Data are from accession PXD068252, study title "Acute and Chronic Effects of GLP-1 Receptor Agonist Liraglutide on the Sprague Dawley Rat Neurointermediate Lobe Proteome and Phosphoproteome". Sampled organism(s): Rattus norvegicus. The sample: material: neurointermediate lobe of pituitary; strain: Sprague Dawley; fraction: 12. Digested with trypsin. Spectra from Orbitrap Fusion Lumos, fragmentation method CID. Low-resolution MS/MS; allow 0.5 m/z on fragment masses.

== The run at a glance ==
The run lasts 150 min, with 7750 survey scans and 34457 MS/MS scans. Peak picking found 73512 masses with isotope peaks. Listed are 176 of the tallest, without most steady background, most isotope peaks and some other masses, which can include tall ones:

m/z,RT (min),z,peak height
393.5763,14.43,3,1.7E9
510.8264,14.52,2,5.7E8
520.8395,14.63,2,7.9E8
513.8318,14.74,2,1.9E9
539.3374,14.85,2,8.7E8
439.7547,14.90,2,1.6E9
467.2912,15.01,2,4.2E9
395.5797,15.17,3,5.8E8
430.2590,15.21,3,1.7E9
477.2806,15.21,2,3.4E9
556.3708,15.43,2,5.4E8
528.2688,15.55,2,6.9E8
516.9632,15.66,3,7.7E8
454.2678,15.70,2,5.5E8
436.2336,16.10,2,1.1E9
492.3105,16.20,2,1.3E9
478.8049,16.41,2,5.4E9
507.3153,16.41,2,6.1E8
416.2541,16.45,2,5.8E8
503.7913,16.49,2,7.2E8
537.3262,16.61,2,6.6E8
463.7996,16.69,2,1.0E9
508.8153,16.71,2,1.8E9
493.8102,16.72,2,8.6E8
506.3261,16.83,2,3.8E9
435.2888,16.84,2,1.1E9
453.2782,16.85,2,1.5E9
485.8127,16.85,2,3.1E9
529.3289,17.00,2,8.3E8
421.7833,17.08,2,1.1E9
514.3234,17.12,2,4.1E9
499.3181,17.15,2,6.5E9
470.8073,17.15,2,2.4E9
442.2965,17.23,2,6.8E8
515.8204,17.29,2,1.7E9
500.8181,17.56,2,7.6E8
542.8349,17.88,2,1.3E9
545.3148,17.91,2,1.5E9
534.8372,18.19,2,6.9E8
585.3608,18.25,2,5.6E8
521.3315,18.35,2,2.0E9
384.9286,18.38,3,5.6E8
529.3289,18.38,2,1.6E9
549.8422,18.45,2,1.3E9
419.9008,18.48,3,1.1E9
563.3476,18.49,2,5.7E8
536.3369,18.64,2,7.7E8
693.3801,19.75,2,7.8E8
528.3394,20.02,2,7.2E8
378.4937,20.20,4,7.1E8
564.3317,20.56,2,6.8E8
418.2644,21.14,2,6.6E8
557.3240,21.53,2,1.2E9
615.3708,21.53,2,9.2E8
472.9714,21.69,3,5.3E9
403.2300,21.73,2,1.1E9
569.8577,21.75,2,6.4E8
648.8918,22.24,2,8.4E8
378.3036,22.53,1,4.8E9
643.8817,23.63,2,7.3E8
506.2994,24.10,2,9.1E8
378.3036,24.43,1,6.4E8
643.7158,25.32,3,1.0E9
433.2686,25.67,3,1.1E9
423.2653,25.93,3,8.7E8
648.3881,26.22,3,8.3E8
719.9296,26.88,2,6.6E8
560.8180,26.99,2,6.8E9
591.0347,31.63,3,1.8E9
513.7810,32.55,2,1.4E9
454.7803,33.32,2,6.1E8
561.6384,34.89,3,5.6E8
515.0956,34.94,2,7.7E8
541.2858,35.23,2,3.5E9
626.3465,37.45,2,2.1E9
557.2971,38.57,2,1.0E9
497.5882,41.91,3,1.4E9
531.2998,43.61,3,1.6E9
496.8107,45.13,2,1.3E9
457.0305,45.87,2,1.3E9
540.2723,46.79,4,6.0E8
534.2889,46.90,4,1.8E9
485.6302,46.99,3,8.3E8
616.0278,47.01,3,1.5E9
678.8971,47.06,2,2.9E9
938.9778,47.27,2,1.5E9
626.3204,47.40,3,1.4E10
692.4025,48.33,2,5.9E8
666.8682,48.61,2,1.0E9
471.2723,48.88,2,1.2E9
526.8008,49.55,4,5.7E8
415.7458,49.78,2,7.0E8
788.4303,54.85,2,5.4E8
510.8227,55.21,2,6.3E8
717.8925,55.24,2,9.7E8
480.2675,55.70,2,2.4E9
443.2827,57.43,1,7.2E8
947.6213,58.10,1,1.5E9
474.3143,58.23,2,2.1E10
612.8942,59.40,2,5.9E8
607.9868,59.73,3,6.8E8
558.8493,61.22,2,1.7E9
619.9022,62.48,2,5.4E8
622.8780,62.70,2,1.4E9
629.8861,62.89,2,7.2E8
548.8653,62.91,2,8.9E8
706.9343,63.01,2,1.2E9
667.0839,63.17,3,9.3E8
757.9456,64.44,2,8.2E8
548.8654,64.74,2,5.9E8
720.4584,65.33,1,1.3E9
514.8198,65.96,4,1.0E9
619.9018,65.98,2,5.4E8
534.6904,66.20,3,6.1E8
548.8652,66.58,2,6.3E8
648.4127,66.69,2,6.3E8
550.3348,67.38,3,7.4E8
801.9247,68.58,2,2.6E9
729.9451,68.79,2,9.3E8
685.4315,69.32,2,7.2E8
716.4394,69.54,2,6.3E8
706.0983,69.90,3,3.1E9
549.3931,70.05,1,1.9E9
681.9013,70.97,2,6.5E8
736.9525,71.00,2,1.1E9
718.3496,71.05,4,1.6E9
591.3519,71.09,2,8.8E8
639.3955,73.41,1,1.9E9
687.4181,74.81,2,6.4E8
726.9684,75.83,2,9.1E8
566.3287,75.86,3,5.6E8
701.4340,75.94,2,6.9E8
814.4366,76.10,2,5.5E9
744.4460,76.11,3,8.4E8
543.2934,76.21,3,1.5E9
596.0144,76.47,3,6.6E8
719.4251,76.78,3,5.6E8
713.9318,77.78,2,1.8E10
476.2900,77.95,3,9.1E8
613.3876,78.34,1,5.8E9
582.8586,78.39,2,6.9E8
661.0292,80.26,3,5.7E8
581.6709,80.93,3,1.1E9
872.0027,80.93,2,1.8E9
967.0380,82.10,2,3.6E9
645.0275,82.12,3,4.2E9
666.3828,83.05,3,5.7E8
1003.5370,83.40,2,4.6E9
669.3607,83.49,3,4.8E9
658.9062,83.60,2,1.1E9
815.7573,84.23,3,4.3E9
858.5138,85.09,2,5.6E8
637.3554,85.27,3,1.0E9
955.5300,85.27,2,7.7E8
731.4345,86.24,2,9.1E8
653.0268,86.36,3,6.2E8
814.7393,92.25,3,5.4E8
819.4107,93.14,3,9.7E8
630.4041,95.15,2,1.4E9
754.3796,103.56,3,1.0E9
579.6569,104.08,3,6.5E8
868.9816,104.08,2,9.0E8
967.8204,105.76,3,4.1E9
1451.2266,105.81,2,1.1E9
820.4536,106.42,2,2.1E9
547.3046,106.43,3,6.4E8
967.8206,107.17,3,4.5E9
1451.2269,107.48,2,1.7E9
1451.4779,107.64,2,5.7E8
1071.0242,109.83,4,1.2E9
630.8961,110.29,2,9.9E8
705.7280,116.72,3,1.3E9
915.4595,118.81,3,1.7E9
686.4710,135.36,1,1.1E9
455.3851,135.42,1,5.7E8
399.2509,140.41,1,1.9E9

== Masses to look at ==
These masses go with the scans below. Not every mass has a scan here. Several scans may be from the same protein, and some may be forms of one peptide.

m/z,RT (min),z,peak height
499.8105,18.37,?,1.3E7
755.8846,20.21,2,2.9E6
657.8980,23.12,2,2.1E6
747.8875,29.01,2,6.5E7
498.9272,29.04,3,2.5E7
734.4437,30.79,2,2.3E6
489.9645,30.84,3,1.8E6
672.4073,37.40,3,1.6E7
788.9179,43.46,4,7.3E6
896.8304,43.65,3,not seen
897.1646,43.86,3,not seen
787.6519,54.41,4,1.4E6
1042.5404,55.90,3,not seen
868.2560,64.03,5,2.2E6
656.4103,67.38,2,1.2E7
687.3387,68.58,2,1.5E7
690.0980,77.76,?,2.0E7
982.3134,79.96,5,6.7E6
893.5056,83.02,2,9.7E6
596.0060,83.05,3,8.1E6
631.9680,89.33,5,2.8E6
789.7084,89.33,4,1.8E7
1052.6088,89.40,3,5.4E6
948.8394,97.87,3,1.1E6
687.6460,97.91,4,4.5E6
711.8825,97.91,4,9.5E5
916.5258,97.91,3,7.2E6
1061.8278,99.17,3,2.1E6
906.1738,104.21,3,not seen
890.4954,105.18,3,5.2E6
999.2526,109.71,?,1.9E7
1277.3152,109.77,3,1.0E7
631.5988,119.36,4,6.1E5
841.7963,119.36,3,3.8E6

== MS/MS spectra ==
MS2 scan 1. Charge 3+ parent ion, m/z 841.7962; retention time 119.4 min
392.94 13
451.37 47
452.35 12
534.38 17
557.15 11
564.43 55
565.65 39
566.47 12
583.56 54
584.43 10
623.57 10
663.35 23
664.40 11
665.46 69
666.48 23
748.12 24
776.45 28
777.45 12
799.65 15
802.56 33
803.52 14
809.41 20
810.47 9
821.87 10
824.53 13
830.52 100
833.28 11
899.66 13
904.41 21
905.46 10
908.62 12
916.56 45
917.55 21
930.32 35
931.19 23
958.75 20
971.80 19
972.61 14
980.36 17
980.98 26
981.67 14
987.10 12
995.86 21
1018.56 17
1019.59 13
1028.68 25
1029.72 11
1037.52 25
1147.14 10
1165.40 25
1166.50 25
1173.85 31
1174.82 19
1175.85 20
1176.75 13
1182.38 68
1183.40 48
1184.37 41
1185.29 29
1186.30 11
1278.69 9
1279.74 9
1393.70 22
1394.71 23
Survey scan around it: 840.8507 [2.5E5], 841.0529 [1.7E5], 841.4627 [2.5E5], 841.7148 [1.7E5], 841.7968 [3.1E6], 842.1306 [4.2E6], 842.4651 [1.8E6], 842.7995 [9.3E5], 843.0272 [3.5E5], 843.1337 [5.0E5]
Annotation: y(1) at 451.37, y(2) at 564.43, y(3) at 665.46, y(4) at 802.56, y(5) at 916.56, y(8)²⁺ at 623.57, y(14)²⁺ at 995.86, b(2) at 534.38, b(3) at 663.35, b(4) at 776.45, b(5) at 904.41, b(6) at 1018.56, b(8) at 1278.69, b(9) at 1393.70, b(10)²⁺ at 748.12, b(13)²⁺ at 930.32, b(14)²⁺ at 980.98, b(15)²⁺ at 1037.52, y(12)³⁺ or b(7)²⁺ at 583.56, y(1) M+1 at 452.35, b(3) M+1 at 664.40, y(3) M+1 at 666.48, b(4) M+1 at 777.45, y(4) M+1 at 803.52, b(5) M+1 at 905.46, y(5) M+1 at 917.55, b(6) M+1 at 1019.59, b(9) M+1 at 1394.71
Assignment: (+304.21)-NDEIQNFIDTLNHTLK(+304.21)
Est. probability: 0.99

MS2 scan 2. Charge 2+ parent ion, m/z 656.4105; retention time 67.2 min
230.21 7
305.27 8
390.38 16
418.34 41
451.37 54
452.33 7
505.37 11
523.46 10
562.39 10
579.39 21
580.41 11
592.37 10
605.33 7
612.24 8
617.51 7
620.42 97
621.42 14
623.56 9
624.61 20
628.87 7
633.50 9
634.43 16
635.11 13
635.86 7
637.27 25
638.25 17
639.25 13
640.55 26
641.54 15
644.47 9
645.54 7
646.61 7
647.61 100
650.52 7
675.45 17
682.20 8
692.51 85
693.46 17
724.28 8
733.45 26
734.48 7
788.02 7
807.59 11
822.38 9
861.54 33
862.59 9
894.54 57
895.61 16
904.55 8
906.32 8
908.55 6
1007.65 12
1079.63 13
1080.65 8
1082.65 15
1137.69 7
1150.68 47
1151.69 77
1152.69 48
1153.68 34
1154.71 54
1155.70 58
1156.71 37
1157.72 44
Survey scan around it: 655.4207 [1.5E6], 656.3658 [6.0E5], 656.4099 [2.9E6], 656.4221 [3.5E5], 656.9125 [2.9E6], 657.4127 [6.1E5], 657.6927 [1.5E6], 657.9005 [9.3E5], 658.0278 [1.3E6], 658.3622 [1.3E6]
Annotation: y(1) at 451.37, y(3) at 637.27, y(6) at 894.54, b(1) at 418.34, b(3) at 562.39, b(4) at 675.45, b(6) at 861.54, y(3)-NH3 at 620.42, y(4)-NH3 at 733.45, a(1) at 390.38, parent-H2O²⁺ at 647.61, y(1) M+1 at 452.33, y(3)-NH3 M+1 at 621.42, y(4)-NH3 M+1 at 734.48, b(6) M+1 at 862.59, y(6) M+1 at 895.61
Assignment: (+304.21)-IGSLEGK(+304.21)
Est. probability: 0.40

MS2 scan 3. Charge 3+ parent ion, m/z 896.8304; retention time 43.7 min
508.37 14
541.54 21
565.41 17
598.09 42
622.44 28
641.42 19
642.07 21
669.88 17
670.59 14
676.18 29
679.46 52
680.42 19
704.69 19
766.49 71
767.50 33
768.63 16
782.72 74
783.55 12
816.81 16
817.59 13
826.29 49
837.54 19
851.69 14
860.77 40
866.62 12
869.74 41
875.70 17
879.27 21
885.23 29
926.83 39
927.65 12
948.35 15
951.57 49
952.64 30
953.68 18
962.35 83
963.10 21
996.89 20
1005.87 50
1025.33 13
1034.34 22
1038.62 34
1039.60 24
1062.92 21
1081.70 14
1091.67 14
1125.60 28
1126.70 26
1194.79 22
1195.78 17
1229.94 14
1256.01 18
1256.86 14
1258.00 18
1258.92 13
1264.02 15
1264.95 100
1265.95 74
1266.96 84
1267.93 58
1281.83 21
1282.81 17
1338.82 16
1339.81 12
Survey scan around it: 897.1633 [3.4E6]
Annotation: y(2) at 508.37, y(3) at 565.41, y(4) at 622.44, y(5) at 679.46, y(6) at 766.49, y(7) at 837.54, y(9) at 951.57, y(10) at 1038.62, y(11) at 1125.60, y(13)²⁺ at 676.18, y(14)²⁺ at 704.69, b(2) at 866.62, b(4) at 1081.70, b(4)²⁺ at 541.54, b(5) at 1194.79, b(5)²⁺ at 598.09, b(6) at 1281.83, b(6)²⁺ at 641.42, b(7) at 1338.82, b(9)²⁺ at 782.72, b(10)²⁺ at 826.29, b(11)²⁺ at 869.74, b(13)²⁺ at 926.83, b(14)²⁺ at 962.35, b(15)²⁺ at 1005.87, b(16)²⁺ at 1034.34, b(17)²⁺ at 1062.92, b(11)-H2O²⁺ at 860.77, y(5) M+1 at 680.42, y(6) M+1 at 767.50, y(9) M+1 at 952.64, y(10) M+1 at 1039.60, b(5) M+1 at 1195.78, b(6) M+1 at 1282.81, b(7) M+1 at 1339.81
Assignment: (+304.21)-K(+304.21)ESQLSGPQSSGGASGGGGK(+304.21)
Est. probability: 0.99

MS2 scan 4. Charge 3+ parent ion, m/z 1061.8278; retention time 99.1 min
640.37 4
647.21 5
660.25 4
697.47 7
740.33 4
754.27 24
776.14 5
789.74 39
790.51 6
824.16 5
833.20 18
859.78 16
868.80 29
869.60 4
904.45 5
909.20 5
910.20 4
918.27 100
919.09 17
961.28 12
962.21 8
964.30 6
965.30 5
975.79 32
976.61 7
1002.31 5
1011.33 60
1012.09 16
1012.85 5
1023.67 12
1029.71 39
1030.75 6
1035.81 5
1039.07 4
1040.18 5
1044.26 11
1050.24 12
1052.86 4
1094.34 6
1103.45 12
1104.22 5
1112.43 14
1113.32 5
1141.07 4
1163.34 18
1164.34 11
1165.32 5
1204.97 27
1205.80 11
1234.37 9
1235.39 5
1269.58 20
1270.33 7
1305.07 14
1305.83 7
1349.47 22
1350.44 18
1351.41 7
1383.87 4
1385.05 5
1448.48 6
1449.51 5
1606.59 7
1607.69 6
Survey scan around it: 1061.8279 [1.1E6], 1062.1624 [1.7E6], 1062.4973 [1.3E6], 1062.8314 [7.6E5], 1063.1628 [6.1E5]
Annotation: y(5) at 647.21, y(6) at 776.14, y(8) at 961.28, y(10) at 1163.34, y(11) at 1234.37, y(12) at 1349.47, y(13) at 1448.48, y(15) at 1606.59, y(23)²⁺ at 1383.87, b(4) at 1035.81, b(6)²⁺ at 640.37, b(7)²⁺ at 697.47, b(8)²⁺ at 754.27, b(9)²⁺ at 789.74, b(10)²⁺ at 833.20, b(11)²⁺ at 868.80, b(12)²⁺ at 918.27, b(13)²⁺ at 975.79, b(14)²⁺ at 1011.33, b(16)²⁺ at 1112.43, b(18)²⁺ at 1204.97, b(19)²⁺ at 1269.58, b(20)²⁺ at 1305.07, y(9)-H3PO4 at 964.30, y(9)-H2O at 1044.26, y(8) M+1 at 962.21, y(9)-H3PO4 M+1 at 965.30, y(10) M+1 at 1164.34, y(11) M+1 at 1235.39, y(12) M+1 at 1350.44, y(13) M+1 at 1449.51, y(15) M+1 at 1607.69
Assignment: (+304.21)-LK(+304.21)GQEDNLASAVDATTGQEAC(+57.02)DS(+79.97)D
Est. probability: 0.99

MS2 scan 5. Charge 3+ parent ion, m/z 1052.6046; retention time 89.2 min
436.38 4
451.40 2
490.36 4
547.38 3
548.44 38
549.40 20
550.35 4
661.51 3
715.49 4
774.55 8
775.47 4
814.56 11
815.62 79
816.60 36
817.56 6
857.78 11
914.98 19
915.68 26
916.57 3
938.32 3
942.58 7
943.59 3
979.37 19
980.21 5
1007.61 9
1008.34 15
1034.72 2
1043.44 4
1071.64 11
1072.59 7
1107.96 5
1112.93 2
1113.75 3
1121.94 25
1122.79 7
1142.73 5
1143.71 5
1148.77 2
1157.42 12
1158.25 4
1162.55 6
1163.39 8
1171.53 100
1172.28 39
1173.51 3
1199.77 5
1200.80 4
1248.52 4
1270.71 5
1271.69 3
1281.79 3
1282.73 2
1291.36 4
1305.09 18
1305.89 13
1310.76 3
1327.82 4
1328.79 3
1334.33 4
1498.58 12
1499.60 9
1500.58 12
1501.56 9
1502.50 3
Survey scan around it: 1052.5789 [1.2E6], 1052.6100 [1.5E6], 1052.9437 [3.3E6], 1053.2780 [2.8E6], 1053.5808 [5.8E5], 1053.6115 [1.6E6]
Annotation: y(1) at 451.40, y(2) at 548.44, y(3) at 661.51, y(5) at 815.62, y(8) at 1142.73, y(9) at 1199.77, y(10) at 1327.82, y(12)²⁺ at 938.32, y(14)²⁺ at 1043.44, y(15)²⁺ at 1107.96, b(2) at 490.36, b(3) at 547.38, b(5) at 715.49, b(6) at 814.56, b(7) at 942.58, b(8) at 1071.64, b(10) at 1281.79, b(11)²⁺ at 857.78, b(12)²⁺ at 914.98, b(13)²⁺ at 979.37, b(14)²⁺ at 1007.61, b(16)²⁺ at 1121.94, b(17)²⁺ or y(16)²⁺ at 1171.53, b(20)²⁺ or y(19)²⁺ at 1305.09, y(5) M+1 at 816.60, b(7) M+1 at 943.59, b(8) M+1 at 1072.59, y(8) M+1 at 1143.71, y(9) M+1 at 1200.80, b(10) M+1 at 1282.73, y(10) M+1 at 1328.79
Assignment: (+304.21)-GQGPAVQEPLK(+304.21)DQGPMVPGLPK(+304.21)
Est. probability: 0.99

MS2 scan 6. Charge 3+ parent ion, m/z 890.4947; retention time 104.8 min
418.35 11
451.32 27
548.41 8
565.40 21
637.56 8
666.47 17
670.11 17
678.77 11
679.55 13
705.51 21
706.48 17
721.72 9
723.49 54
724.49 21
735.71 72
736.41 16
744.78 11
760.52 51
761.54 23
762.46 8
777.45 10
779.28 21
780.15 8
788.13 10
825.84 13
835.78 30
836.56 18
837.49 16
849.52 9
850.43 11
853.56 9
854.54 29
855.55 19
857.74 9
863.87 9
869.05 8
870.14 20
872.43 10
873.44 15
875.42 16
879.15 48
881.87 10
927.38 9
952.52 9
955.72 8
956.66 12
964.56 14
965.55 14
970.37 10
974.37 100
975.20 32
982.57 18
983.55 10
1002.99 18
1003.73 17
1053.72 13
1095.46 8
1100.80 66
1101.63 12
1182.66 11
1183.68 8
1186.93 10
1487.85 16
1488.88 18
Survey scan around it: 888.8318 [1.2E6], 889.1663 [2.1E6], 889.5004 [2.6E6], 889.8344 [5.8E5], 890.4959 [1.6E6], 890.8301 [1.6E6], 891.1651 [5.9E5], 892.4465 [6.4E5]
Annotation: y(1) at 451.32, y(2) at 565.40, y(3) at 666.47, y(4) at 723.49, y(5) at 854.54, y(6) at 982.57, y(8) at 1182.66, y(15)²⁺ at 955.72, b(1) at 418.35, b(4) at 760.52, b(6) at 956.66, b(9)²⁺ at 637.56, b(11) at 1487.85, b(11)²⁺ at 744.78, b(12)²⁺ at 788.13, b(15)²⁺ at 974.37, y(6)-H2O at 964.56, b(11)-H2O²⁺ at 735.71, y(4) M+1 at 724.49, b(4) M+1 at 761.54, y(5) M+1 at 855.55, y(6) M+1 at 983.55, y(8) M+1 at 1183.68, b(11) M+1 at 1488.88
Assignment: (+304.21)-LTLQPVDN(+0.98)STISLQMGTNK(+304.21)
Est. probability: 0.95

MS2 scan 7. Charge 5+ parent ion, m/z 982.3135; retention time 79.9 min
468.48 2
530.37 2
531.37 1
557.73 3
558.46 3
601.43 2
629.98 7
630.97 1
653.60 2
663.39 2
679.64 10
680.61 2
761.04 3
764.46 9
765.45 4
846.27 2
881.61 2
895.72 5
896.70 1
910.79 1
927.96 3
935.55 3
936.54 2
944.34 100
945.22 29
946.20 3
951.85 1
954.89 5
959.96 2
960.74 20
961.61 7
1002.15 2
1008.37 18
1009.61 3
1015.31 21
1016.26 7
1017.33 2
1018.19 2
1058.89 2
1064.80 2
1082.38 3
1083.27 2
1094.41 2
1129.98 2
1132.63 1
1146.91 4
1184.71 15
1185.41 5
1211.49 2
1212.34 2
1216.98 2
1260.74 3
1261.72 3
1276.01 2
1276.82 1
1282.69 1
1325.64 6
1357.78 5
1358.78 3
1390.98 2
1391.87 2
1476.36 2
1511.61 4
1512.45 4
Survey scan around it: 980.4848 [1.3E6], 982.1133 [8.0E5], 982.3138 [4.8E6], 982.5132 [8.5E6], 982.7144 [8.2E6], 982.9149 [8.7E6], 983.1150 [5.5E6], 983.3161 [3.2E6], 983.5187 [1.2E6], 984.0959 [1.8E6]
Annotation: y(5) at 935.55, y(5)²⁺ at 468.48, y(11)²⁺ at 944.34, y(13)²⁺ at 1015.31, b(4) at 764.46, y(9)²⁺ or b(10)²⁺ at 679.64, y(23)³⁺ or b(24)³⁺ at 1184.71, b(4) M+1 at 765.45, y(5) M+1 at 936.54
Assignment: (+304.21)-ETQTPVTAQPK(+304.21)EDEEEEDDVAAPK(+304.21)PPVEPEEEK(+304.21)
Est. probability: 0.99

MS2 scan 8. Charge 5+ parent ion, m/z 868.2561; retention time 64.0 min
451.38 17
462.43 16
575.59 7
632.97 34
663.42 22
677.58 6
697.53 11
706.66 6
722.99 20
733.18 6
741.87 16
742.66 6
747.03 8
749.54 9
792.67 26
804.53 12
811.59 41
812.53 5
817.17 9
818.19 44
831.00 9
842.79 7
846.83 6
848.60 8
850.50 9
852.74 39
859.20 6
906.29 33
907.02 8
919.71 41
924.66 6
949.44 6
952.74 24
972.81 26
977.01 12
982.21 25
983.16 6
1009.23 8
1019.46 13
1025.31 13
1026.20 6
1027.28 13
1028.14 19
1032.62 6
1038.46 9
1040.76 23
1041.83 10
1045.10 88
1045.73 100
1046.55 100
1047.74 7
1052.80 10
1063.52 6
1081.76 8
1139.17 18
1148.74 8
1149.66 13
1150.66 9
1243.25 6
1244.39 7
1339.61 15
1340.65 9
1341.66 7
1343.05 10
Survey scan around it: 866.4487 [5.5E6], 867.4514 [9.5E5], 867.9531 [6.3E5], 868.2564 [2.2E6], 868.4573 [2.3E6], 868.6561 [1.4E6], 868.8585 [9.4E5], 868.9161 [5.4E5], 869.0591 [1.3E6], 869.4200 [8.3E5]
Annotation: y(1) at 451.38, y(3) at 663.42, y(6)²⁺ at 677.58, y(12)³⁺ at 792.67, y(13)³⁺ at 831.00, y(15)³⁺ at 906.29, y(16)³⁺ at 949.44, y(18)³⁺ at 1025.31, y(21)³⁺ at 1139.17, b(3)²⁺ at 462.43, b(5) at 1149.66, b(5)²⁺ at 575.59, b(6)²⁺ at 632.97, b(7)²⁺ at 697.53, b(8)²⁺ at 747.03, b(9)²⁺ at 811.59, b(11)²⁺ at 924.66, b(12)²⁺ at 982.21, b(13)²⁺ at 1046.55, b(17)³⁺ at 952.74, b(20)³⁺ at 1081.76, b(5) M+1 at 1150.66
Assignment: (+304.21)-EGK(+304.21)PEDEVEPEDEEK(+304.21)SDEEEK(+304.21)PDK(+304.21)
Est. probability: 0.99

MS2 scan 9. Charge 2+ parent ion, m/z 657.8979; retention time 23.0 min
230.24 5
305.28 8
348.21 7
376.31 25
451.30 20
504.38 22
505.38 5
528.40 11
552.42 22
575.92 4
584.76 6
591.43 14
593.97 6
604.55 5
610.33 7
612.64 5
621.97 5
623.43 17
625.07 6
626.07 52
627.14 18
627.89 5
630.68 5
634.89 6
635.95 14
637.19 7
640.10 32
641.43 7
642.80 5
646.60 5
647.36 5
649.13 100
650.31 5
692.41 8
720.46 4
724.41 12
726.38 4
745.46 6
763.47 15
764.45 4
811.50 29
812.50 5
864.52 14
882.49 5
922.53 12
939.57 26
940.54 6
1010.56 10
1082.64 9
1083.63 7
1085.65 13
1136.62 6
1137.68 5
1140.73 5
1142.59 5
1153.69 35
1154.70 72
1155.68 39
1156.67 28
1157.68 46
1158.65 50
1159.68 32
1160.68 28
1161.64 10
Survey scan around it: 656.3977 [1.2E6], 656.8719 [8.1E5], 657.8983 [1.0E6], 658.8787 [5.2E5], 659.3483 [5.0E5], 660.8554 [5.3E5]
Annotation: y(1) at 451.30, y(2) at 552.42, y(3) at 623.43, y(4) at 724.41, y(5) at 811.50, y(6) at 939.57, b(1) at 376.31, b(2) at 504.38, b(3) at 591.43, b(4) at 692.41, b(5) at 763.47, b(6) at 864.52, y(6)-NH3 at 922.53, b(5)-H2O at 745.46, a(1) at 348.21, parent-H2O²⁺ at 649.13, b(2) M+1 at 505.38, b(5) M+1 at 764.45, y(5) M+1 at 812.50, y(6) M+1 at 940.54
Assignment: (+304.21)-AQSTATK(+304.21)
Est. probability: 0.99

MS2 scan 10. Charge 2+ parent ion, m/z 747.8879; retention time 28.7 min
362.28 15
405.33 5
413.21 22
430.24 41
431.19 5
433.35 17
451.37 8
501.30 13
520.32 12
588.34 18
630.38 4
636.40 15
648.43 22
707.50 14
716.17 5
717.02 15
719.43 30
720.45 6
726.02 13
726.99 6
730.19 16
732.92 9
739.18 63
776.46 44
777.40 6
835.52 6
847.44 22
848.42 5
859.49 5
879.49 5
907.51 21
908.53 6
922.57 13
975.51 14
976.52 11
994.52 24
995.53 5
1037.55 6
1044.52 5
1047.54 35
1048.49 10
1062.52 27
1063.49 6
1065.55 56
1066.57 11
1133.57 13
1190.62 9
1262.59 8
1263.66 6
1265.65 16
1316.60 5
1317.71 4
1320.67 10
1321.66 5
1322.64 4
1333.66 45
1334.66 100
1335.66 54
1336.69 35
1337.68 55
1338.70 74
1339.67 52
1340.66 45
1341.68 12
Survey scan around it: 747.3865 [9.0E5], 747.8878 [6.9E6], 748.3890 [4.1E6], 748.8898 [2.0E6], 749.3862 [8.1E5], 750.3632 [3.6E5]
Annotation: y(4) at 430.24, y(5) at 501.30, y(6) at 588.34, y(9) at 847.44, y(10) at 975.51, y(11) at 1062.52, y(12) at 1133.57, b(1) at 362.28, b(2) at 433.35, b(3) at 520.32, b(4) at 648.43, b(7) at 907.51, b(8) at 994.52, b(9) at 1065.55, b(12) at 1320.67, y(4)-NH3 at 413.21, y(11)-H2O at 1044.52, b(4)-H2O at 630.38, b(9)-H2O at 1047.54, a(2) at 405.33, a(7) at 879.49, a(9) at 1037.55, y(7) or b(5) at 719.43, y(8) or b(6) at 776.46, parent-H2O²⁺ at 739.18, y(4) M+1 at 431.19, y(9) M+1 at 848.42, b(7) M+1 at 908.53, b(8) M+1 at 995.53, y(11) M+1 at 1063.49, b(9) M+1 at 1066.57, b(12) M+1 at 1321.66
Assignment: (+304.21)-GASQAGMSAPGTR
Est. probability: 0.99

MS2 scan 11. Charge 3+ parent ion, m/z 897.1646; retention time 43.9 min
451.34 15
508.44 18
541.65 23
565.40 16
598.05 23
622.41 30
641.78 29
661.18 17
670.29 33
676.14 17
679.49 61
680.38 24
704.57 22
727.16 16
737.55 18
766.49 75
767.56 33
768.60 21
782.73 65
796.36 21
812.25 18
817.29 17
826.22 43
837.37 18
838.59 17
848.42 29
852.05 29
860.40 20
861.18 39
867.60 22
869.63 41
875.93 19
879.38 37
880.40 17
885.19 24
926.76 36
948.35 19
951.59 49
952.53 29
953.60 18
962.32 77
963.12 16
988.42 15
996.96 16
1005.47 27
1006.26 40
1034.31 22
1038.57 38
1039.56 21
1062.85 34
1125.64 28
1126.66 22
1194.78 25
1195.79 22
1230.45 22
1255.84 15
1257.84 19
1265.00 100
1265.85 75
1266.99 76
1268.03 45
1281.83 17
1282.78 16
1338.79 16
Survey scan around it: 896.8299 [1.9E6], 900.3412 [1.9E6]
Annotation: y(1) at 451.34, y(2) at 508.44, y(3) at 565.40, y(4) at 622.41, y(5) at 679.49, y(6) at 766.49, y(7) at 837.37, y(9) at 951.59, y(10) at 1038.57, y(11) at 1125.64, y(13)²⁺ at 676.14, y(14)²⁺ at 704.57, b(1) at 737.55, b(4)²⁺ at 541.65, b(5) at 1194.78, b(5)²⁺ at 598.05, b(6) at 1281.83, b(7) at 1338.79, b(7)²⁺ at 670.29, b(9)²⁺ at 782.73, b(10)²⁺ at 826.22, b(11)²⁺ at 869.63, b(13)²⁺ at 926.76, b(14)²⁺ at 962.32, b(15)²⁺ at 1005.47, b(16)²⁺ at 1034.31, b(17)²⁺ at 1062.85, y(5) M+1 at 680.38, y(6) M+1 at 767.56, y(9) M+1 at 952.53, y(10) M+1 at 1039.56, y(11) M+1 at 1126.66, b(5) M+1 at 1195.79, b(6) M+1 at 1282.78
Assignment: (+304.21)-K(+304.21)ESQLSGPQSSGGASGGGGK(+304.21) via the M+1 peak
Est. probability: 0.99

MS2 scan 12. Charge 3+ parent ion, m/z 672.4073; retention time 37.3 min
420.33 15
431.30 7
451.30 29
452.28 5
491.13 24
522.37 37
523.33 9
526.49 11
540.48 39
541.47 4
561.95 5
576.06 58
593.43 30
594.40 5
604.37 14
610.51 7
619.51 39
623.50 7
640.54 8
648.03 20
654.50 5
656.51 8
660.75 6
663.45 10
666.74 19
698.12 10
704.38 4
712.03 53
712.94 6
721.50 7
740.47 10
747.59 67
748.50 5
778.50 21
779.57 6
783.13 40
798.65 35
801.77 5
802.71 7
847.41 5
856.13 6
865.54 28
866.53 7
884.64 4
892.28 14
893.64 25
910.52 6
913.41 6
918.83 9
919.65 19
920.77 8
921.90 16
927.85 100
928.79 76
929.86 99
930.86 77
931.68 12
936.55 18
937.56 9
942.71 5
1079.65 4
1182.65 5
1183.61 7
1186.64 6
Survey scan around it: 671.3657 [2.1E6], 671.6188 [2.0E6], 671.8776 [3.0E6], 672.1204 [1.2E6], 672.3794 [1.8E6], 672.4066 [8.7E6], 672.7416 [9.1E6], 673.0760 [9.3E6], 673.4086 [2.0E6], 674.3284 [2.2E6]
Annotation: y(1) at 451.30, y(2) at 522.37, y(3) at 593.43, y(4) at 721.50, y(5) at 778.50, y(6) at 865.54, y(7) at 936.55, y(10)²⁺ at 798.65, b(1) at 420.33, b(3)²⁺ at 491.13, b(4) at 1079.65, b(4)²⁺ at 540.48, b(5)²⁺ at 576.06, b(6)²⁺ at 619.51, b(7)²⁺ at 648.03, b(8)²⁺ at 712.03, b(9)²⁺ at 747.59, b(10)²⁺ at 783.13, b(6)-H2O²⁺ at 610.51, parent-H2O³⁺ at 666.74, y(1) M+1 at 452.28, y(2) M+1 at 523.33, y(3) M+1 at 594.40, y(5) M+1 at 779.57, y(6) M+1 at 866.53, y(7) M+1 at 937.56
Assignment: (+304.21)-DK(+304.21)QVASGQAAK(+304.21)
Est. probability: 0.99

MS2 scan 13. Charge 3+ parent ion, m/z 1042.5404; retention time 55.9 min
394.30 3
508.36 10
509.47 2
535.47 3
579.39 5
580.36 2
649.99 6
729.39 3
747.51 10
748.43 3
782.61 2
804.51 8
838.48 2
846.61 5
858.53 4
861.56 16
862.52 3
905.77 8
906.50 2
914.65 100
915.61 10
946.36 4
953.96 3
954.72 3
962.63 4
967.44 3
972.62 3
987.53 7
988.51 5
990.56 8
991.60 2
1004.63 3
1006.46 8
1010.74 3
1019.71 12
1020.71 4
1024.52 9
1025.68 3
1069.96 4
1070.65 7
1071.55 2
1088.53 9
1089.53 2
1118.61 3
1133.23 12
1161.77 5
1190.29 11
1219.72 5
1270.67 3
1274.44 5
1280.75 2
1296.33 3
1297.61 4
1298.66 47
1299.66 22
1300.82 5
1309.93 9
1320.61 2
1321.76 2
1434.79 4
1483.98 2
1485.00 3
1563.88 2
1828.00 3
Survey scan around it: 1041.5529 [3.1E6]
Annotation: y(2) at 508.36, y(3) at 579.39, y(5) at 747.51, y(6) at 804.51, y(7) at 861.56, y(8) at 990.56, y(9) at 1118.61, y(10) at 1219.72, y(12) at 1434.79, y(16) at 1828.00, y(16)²⁺ at 914.65, y(18)²⁺ at 1019.71, y(23)²⁺ at 1296.33, b(2) at 535.47, b(4) at 729.39, b(5) at 858.53, b(6) at 987.53, b(7) at 1088.53, b(9) at 1298.66, b(9)²⁺ at 649.99, b(12) at 1563.88, b(13)²⁺ at 846.61, b(15)²⁺ at 953.96, b(16)²⁺ at 1004.63, b(18)²⁺ at 1133.23, b(19)²⁺ at 1161.77, b(23)²⁺ at 1309.93, y(8)-H2O at 972.62, y(16)-H2O²⁺ at 905.77, b(9)-H2O at 1280.75, a(9) at 1270.67, b(20)²⁺ or y(21)-H2O²⁺ at 1190.29, y(2) M+1 at 509.47, y(3) M+1 at 580.36, y(5) M+1 at 748.43, y(7) M+1 at 862.52, b(6) M+1 at 988.51, y(8) M+1 at 991.60, b(7) M+1 at 1089.53, b(9) M+1 at 1299.66
Assignment: (+304.21)-TEGHEETPLPPAQSQTQEGGPAAGK(+304.21)
Est. probability: 0.99

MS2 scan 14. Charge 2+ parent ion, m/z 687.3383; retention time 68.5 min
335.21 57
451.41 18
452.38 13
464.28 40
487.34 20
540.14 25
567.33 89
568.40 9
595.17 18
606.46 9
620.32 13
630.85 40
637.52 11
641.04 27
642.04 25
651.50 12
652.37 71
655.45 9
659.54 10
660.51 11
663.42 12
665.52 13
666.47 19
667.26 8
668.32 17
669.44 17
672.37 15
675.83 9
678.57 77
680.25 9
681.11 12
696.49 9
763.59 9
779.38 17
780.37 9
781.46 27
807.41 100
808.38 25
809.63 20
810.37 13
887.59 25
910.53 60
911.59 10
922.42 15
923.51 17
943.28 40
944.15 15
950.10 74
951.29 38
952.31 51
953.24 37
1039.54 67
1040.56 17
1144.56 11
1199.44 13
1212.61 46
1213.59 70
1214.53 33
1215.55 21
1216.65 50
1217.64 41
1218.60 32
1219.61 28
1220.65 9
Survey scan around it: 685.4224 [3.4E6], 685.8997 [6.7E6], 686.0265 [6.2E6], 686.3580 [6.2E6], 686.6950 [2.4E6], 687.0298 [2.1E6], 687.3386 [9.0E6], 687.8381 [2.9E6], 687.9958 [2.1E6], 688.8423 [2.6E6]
Annotation: y(2) at 335.21, y(3) at 464.28, y(6) at 807.41, y(7) at 922.42, b(2) at 567.33, b(3) at 668.32, b(4) at 781.46, b(5) at 910.53, b(6) at 1039.54, parent-H2O²⁺ at 678.57, b(2) M+1 at 568.40, y(6) M+1 at 808.38, b(5) M+1 at 911.59, b(6) M+1 at 1040.56
Assignment: (+304.21)-FDTLEEC(+57.02)R
Est. probability: 0.99

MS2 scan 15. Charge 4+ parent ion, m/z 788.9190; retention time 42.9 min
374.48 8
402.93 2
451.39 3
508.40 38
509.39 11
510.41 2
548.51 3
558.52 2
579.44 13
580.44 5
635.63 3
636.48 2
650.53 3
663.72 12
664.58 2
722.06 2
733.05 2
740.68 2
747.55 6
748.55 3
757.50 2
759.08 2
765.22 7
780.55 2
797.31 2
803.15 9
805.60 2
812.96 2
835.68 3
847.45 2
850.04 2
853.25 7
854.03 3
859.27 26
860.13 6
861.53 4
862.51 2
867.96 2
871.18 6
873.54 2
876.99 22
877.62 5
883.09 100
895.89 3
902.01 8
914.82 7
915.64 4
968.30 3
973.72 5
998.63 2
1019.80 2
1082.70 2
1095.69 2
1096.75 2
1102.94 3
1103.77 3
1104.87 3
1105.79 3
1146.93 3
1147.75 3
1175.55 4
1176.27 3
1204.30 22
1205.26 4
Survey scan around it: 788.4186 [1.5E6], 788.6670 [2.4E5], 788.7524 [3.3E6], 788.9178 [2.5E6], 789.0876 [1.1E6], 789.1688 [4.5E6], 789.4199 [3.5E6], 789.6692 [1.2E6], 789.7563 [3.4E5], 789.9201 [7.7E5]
Annotation: y(1) at 451.39, y(2) at 508.40, y(3) at 579.44, y(4) at 650.53, y(5) at 747.55, y(7) at 861.53, y(16)²⁺ at 914.82, b(9)²⁺ at 663.72, b(20)³⁺ at 803.15, y(2) M+1 at 509.39, y(3) M+1 at 580.44, y(5) M+1 at 748.55, y(7) M+1 at 862.51
Assignment: TEGHEEK(+304.21)PLPPAQSQTQEGGPAAGK(+304.21)
Est. probability: 0.90

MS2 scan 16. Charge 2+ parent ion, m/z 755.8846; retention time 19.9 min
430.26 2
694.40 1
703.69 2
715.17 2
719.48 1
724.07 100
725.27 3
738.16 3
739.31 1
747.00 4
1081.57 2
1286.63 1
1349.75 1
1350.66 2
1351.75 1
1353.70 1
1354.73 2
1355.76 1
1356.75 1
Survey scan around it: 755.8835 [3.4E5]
Annotation: y(4) at 430.26, b(9) at 1081.57, parent-H2O²⁺ at 747.00
Assignment: (+304.21)-GASQAGM(+15.99)SAPGTR
Est. probability: 0.60

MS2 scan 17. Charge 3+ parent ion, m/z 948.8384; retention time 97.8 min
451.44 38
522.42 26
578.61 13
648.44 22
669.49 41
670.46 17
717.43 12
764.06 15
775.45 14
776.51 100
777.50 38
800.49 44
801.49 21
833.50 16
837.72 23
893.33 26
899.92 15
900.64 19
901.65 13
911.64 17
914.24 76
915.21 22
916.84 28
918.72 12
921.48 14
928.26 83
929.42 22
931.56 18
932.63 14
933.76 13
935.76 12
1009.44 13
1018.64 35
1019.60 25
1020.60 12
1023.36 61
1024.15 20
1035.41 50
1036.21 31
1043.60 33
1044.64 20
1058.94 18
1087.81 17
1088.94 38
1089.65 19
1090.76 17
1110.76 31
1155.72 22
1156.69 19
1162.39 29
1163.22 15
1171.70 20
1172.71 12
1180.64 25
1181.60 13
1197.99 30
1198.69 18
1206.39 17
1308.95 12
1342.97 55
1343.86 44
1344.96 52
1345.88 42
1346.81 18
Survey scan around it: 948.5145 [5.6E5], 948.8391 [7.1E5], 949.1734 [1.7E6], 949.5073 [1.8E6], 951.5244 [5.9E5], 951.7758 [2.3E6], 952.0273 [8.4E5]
Annotation: y(1) at 451.44, y(2) at 522.42, y(3) at 669.49, y(4) at 800.49, y(6) at 1018.64, y(7) at 1155.72, y(7)²⁺ at 578.61, y(11)²⁺ at 764.06, y(12)²⁺ at 837.72, y(16)²⁺ at 1035.41, y(19)²⁺ at 1206.39, b(3) at 648.44, b(4) at 776.51, b(7) at 1043.60, b(8) at 1171.70, b(14)²⁺ at 914.24, b(16)²⁺ at 1023.36, b(17)²⁺ at 1088.94, b(18)²⁺ at 1162.39, b(19)²⁺ at 1197.99, y(3) M+1 at 670.46, b(4) M+1 at 777.50, y(4) M+1 at 801.49, y(6) M+1 at 1019.60, b(7) M+1 at 1044.64, y(7) M+1 at 1156.69, b(8) M+1 at 1172.71
Assignment: (+304.21)-ETLQPAVQFGGQEHAFMFAK(+304.21)
Est. probability: 0.99

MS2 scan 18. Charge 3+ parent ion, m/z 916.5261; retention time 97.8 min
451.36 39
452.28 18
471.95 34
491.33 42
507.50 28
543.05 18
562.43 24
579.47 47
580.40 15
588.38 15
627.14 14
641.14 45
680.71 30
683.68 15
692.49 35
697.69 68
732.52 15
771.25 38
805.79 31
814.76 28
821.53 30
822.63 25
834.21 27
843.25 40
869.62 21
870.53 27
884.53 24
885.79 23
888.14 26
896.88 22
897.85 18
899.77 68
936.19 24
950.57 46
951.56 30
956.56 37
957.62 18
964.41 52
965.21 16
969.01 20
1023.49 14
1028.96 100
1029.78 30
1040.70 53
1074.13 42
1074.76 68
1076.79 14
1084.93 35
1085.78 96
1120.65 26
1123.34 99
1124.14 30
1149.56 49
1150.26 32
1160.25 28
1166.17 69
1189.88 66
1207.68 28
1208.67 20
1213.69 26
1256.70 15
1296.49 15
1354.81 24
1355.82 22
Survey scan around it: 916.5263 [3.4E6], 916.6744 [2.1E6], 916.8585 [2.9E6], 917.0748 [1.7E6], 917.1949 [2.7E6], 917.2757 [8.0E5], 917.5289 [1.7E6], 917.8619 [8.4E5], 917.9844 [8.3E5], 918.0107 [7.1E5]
Annotation: y(1) at 451.36, y(2) at 579.47, y(3) at 692.49, y(4) at 821.53, y(5) at 950.57, y(7) at 1120.65, y(8) at 1207.68, y(9) at 1354.81, y(13)²⁺ at 896.88, b(4) at 732.52, b(5) at 869.62, b(6) at 956.56, b(9)²⁺ at 641.14, b(10)²⁺ at 697.69, b(11)²⁺ at 771.25, b(12)²⁺ at 814.76, b(13)²⁺ at 843.25, b(14)²⁺ at 899.77, b(15)²⁺ at 964.41, b(16)²⁺ at 1028.96, b(17)²⁺ at 1084.93, b(13)-H2O²⁺ at 834.21, b(18)²⁺ or b(8)-H2O at 1149.56, y(2) M+1 at 580.40, y(5) M+1 at 951.56, b(6) M+1 at 957.62, y(8) M+1 at 1208.67, y(9) M+1 at 1355.82
Assignment: (+304.21)-TVVQHSPNLIFSGIEEIQK(+304.21)
Est. probability: 0.99

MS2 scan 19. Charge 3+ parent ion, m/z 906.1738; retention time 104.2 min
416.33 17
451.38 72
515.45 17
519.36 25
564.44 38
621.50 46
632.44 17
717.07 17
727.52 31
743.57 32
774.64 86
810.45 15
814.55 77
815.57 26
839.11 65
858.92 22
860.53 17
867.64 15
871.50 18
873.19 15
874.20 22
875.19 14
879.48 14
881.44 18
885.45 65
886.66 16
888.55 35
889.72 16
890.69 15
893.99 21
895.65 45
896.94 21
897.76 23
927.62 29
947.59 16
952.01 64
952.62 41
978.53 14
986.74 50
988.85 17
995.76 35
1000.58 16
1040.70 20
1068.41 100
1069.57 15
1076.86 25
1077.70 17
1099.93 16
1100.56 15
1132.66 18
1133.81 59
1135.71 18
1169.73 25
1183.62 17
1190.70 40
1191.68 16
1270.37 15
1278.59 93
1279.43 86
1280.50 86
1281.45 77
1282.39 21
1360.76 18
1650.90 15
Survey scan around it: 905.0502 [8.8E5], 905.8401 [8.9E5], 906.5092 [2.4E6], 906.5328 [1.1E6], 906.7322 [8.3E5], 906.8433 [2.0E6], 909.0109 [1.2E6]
Annotation: y(1) at 451.38, y(2) at 564.44, y(3) at 727.52, y(4) at 814.55, y(5) at 927.62, y(6) at 1040.70, y(7) at 1169.73, y(9)²⁺ at 858.92, b(5) at 871.50, b(6) at 1000.58, b(7)²⁺ at 717.07, b(8)²⁺ at 774.64, b(9)²⁺ at 839.11, b(10)²⁺ at 895.65, b(11)²⁺ at 952.01, b(12)²⁺ at 995.76, b(14)²⁺ at 1133.81, b(12)-H2O²⁺ at 986.74, y(4) M+1 at 815.57
Assignment: (+304.21)-SGYQMEK(+304.21)DELLSYIK(+304.21)
Est. probability: 0.99

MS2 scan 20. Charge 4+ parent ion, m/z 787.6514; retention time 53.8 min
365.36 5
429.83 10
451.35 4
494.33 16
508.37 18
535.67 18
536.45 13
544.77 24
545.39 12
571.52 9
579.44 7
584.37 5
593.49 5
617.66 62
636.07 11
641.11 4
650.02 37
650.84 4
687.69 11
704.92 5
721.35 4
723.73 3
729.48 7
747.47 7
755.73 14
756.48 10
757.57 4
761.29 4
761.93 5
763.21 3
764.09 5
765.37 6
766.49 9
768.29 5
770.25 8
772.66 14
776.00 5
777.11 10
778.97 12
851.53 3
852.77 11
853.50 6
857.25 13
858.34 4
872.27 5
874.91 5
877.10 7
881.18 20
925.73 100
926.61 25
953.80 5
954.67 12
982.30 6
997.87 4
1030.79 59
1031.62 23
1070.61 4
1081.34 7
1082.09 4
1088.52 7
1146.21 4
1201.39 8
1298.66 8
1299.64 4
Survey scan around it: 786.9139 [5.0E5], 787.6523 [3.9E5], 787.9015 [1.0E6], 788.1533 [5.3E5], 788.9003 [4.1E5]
Against scan 13, this peptide measures about 21.98 Da heavier. The peaks in common include scan 13's b(7), b(9), b(9)²⁺, y(2), y(3) and y(5). Moved by the same mass, divided by the ion's charge: scan 13's y(16)²⁺ to 925.73, y(18)²⁺ to 1030.79.
Annotation: y(1) at 451.35, y(2) at 508.37, y(3) at 579.44, y(5) at 747.47, y(15)²⁺ at 877.10, y(16)²⁺ at 925.73, y(17)²⁺ at 982.30, y(18)²⁺ at 1030.79, y(19)²⁺ at 1081.34, b(5)²⁺ at 429.83, b(6)²⁺ at 494.33, b(7) at 1088.52, b(7)²⁺ at 544.77, b(8)²⁺ at 593.49, b(9) at 1298.66, b(9)²⁺ at 650.02, b(7)-H2O at 1070.61, b(14)-H2O²⁺ at 881.18, b(20)²⁺ or y(21)-H2O²⁺ at 1201.39, b(9) M+1 at 1299.64
Assignment: (+304.21)-TEGHEETPLPPAQSQTQEGGPAAGK(+304.21) plus a sodium ion in place of a proton (+21.982 Da), site not determined
Est. probability: 0.90

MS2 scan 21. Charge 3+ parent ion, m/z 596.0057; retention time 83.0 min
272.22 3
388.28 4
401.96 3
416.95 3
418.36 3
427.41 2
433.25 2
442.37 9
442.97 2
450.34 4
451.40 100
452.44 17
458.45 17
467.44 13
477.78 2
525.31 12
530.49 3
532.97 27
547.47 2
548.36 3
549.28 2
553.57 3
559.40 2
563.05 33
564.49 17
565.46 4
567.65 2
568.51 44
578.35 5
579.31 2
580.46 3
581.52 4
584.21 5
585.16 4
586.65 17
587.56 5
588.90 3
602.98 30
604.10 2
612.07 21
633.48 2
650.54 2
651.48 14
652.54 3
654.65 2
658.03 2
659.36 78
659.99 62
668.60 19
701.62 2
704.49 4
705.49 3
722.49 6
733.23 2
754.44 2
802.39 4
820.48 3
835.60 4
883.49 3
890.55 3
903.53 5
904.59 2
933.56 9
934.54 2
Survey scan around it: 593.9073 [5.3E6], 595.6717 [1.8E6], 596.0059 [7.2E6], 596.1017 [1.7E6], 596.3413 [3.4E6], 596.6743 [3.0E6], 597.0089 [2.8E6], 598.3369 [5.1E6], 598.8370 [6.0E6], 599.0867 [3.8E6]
Annotation: y(1) at 451.40, y(2) at 564.49, y(3) at 651.48, y(4) at 722.49, y(5)²⁺ at 427.41, y(8)²⁺ at 563.05, b(2) at 548.36, b(5) at 820.48, b(6) at 933.56, b(6)²⁺ at 467.44, b(7)²⁺ at 532.97, b(8)²⁺ at 568.51, b(9)²⁺ at 612.07, b(10)²⁺ at 668.60, y(3)-H2O at 633.48, y(4)-H2O at 704.49, y(5)-H2O at 835.60, b(6)-H2O²⁺ at 458.45, b(9)-H2O²⁺ at 602.98, b(10)-H2O²⁺ at 659.36, y(1) M+1 at 452.44, y(2) M+1 at 565.46, y(3) M+1 at 652.54, b(6) M+1 at 934.54
Assignment: (+304.21)-DQNASIMASLK(+304.21)
Est. probability: 0.99

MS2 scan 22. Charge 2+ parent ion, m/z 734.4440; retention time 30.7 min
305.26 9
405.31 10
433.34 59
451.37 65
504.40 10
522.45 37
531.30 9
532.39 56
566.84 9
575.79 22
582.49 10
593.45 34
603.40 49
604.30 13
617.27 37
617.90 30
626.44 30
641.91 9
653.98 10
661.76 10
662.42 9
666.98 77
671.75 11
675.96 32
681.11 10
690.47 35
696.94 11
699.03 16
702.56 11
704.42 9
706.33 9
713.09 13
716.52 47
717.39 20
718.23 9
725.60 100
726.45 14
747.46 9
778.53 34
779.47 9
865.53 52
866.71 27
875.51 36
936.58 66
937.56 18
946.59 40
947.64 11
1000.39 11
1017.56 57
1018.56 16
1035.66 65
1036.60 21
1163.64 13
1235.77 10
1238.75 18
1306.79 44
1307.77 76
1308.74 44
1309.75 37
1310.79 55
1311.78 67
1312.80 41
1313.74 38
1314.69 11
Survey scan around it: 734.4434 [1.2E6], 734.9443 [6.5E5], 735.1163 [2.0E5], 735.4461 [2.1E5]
Compared with scan 12, this peptide measures about 547.33 Da lighter. Shared peaks include scan 12's y(1), y(2), y(3), y(5), y(6) and y(7). Shifted by that mass: that scan's b(4) to 532.39 (b(2) here).
Annotation: y(1) at 451.37, y(2) at 522.45, y(3) at 593.45, y(5) at 778.53, y(6) at 865.53, y(7) at 936.58, y(8) at 1035.66, b(1) at 433.34, b(2) at 532.39, b(3) at 603.40, b(4) at 690.47, b(5) at 747.46, b(6) at 875.51, b(7) at 946.59, b(8) at 1017.56, a(1) at 405.31, a(4) at 662.42, a(2) or y(2)-H2O at 504.40, parent-H2O²⁺ at 725.60, b(3) M+1 at 604.30, y(5) M+1 at 779.47, y(6) M+1 at 866.71, y(7) M+1 at 937.56, b(7) M+1 at 947.64, b(8) M+1 at 1018.56, y(8) M+1 at 1036.60
Assignment: (+304.21)-QVASGQAAK(+304.21)
Est. probability: 0.99

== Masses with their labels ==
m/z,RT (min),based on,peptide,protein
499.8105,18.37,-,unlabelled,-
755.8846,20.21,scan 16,(+304.21)-GASQAGM(+15.99)SAPGTR (uncertain),"Cnn3, if the peptide is right"
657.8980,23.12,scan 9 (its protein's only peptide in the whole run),(+304.21)-AQSTATK(+304.21),Vps9d1 (rests on one peptide)
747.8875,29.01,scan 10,(+304.21)-GASQAGMSAPGTR,Cnn3
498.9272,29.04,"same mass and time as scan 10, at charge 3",(+304.21)-GASQAGMSAPGTR,Cnn3
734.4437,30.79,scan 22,(+304.21)-QVASGQAAK(+304.21),Map6
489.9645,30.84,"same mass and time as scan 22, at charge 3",(+304.21)-QVASGQAAK(+304.21),Map6
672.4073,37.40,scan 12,(+304.21)-DK(+304.21)QVASGQAAK(+304.21),Map6
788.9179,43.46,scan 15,TEGHEEK(+304.21)PLPPAQSQTQEGGPAAGK(+304.21),Map6
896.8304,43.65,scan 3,(+304.21)-K(+304.21)ESQLSGPQSSGGASGGGGK(+304.21),Afg3l2
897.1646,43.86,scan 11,(+304.21)-K(+304.21)ESQLSGPQSSGGASGGGGK(+304.21) via the M+1 peak,Afg3l2
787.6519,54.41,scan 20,"(+304.21)-TEGHEETPLPPAQSQTQEGGPAAGK(+304.21) plus a sodium ion in place of a proton (+21.982 Da), site not determined",Map6
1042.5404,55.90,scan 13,(+304.21)-TEGHEETPLPPAQSQTQEGGPAAGK(+304.21),Map6
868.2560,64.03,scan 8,(+304.21)-EGK(+304.21)PEDEVEPEDEEK(+304.21)SDEEEK(+304.21)PDK(+304.21),Tceal6
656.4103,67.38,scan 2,(+304.21)-IGSLEGK(+304.21) (only a guess),-
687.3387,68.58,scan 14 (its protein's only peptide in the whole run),(+304.21)-FDTLEEC(+57.02)R,Tfpi (rests on one peptide)
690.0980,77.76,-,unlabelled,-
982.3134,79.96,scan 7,(+304.21)-ETQTPVTAQPK(+304.21)EDEEEEDDVAAPK(+304.21)PPVEPEEEK(+304.21),Dync1i2 (or a close relative)
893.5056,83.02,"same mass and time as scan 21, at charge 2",(+304.21)-DQNASIMASLK(+304.21),Map6
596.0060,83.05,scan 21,(+304.21)-DQNASIMASLK(+304.21),Map6
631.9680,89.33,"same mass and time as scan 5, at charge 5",(+304.21)-GQGPAVQEPLK(+304.21)DQGPMVPGLPK(+304.21),Map6
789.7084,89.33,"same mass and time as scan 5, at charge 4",(+304.21)-GQGPAVQEPLK(+304.21)DQGPMVPGLPK(+304.21),Map6
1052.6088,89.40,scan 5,(+304.21)-GQGPAVQEPLK(+304.21)DQGPMVPGLPK(+304.21),Map6
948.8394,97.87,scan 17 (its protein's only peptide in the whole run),(+304.21)-ETLQPAVQFGGQEHAFMFAK(+304.21),Tmem175 (rests on one peptide)
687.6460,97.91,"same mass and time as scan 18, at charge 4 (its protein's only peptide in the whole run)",(+304.21)-TVVQHSPNLIFSGIEEIQK(+304.21),Itga1 (rests on one peptide)
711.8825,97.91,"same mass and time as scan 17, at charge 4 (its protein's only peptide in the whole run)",(+304.21)-ETLQPAVQFGGQEHAFMFAK(+304.21),Tmem175 (rests on one peptide)
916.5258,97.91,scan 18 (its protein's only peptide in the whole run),(+304.21)-TVVQHSPNLIFSGIEEIQK(+304.21),Itga1 (rests on one peptide)
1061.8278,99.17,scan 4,(+304.21)-LK(+304.21)GQEDNLASAVDATTGQEAC(+57.02)DS(+79.97)D,Ccdc12
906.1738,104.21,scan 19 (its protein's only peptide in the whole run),(+304.21)-SGYQMEK(+304.21)DELLSYIK(+304.21),Trnt1 (rests on one peptide)
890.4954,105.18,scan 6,(+304.21)-LTLQPVDN(+0.98)STISLQMGTNK(+304.21),Cnn3
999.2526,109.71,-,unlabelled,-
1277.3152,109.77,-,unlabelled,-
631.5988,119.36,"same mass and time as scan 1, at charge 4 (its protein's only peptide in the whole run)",(+304.21)-NDEIQNFIDTLNHTLK(+304.21),Fsd1l (rests on one peptide)
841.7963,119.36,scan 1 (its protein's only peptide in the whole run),(+304.21)-NDEIQNFIDTLNHTLK(+304.21),Fsd1l (rests on one peptide)

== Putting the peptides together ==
- Scans 5, 12, 13, 15, 20, 21 and 22: 6 peptides of Microtubule-associated protein 6 (Map6, Q63560). These scans cover residues 248-272, 340-364, 574-584, 646-667 and 791-801 of its 952 residues.
- Scans 6 and 10: 2 peptides of Calponin-3 (Cnn3, P37397). These scans cover residues 213-225 and 233-251 of its 330 residues. Scan 16 may belong here too.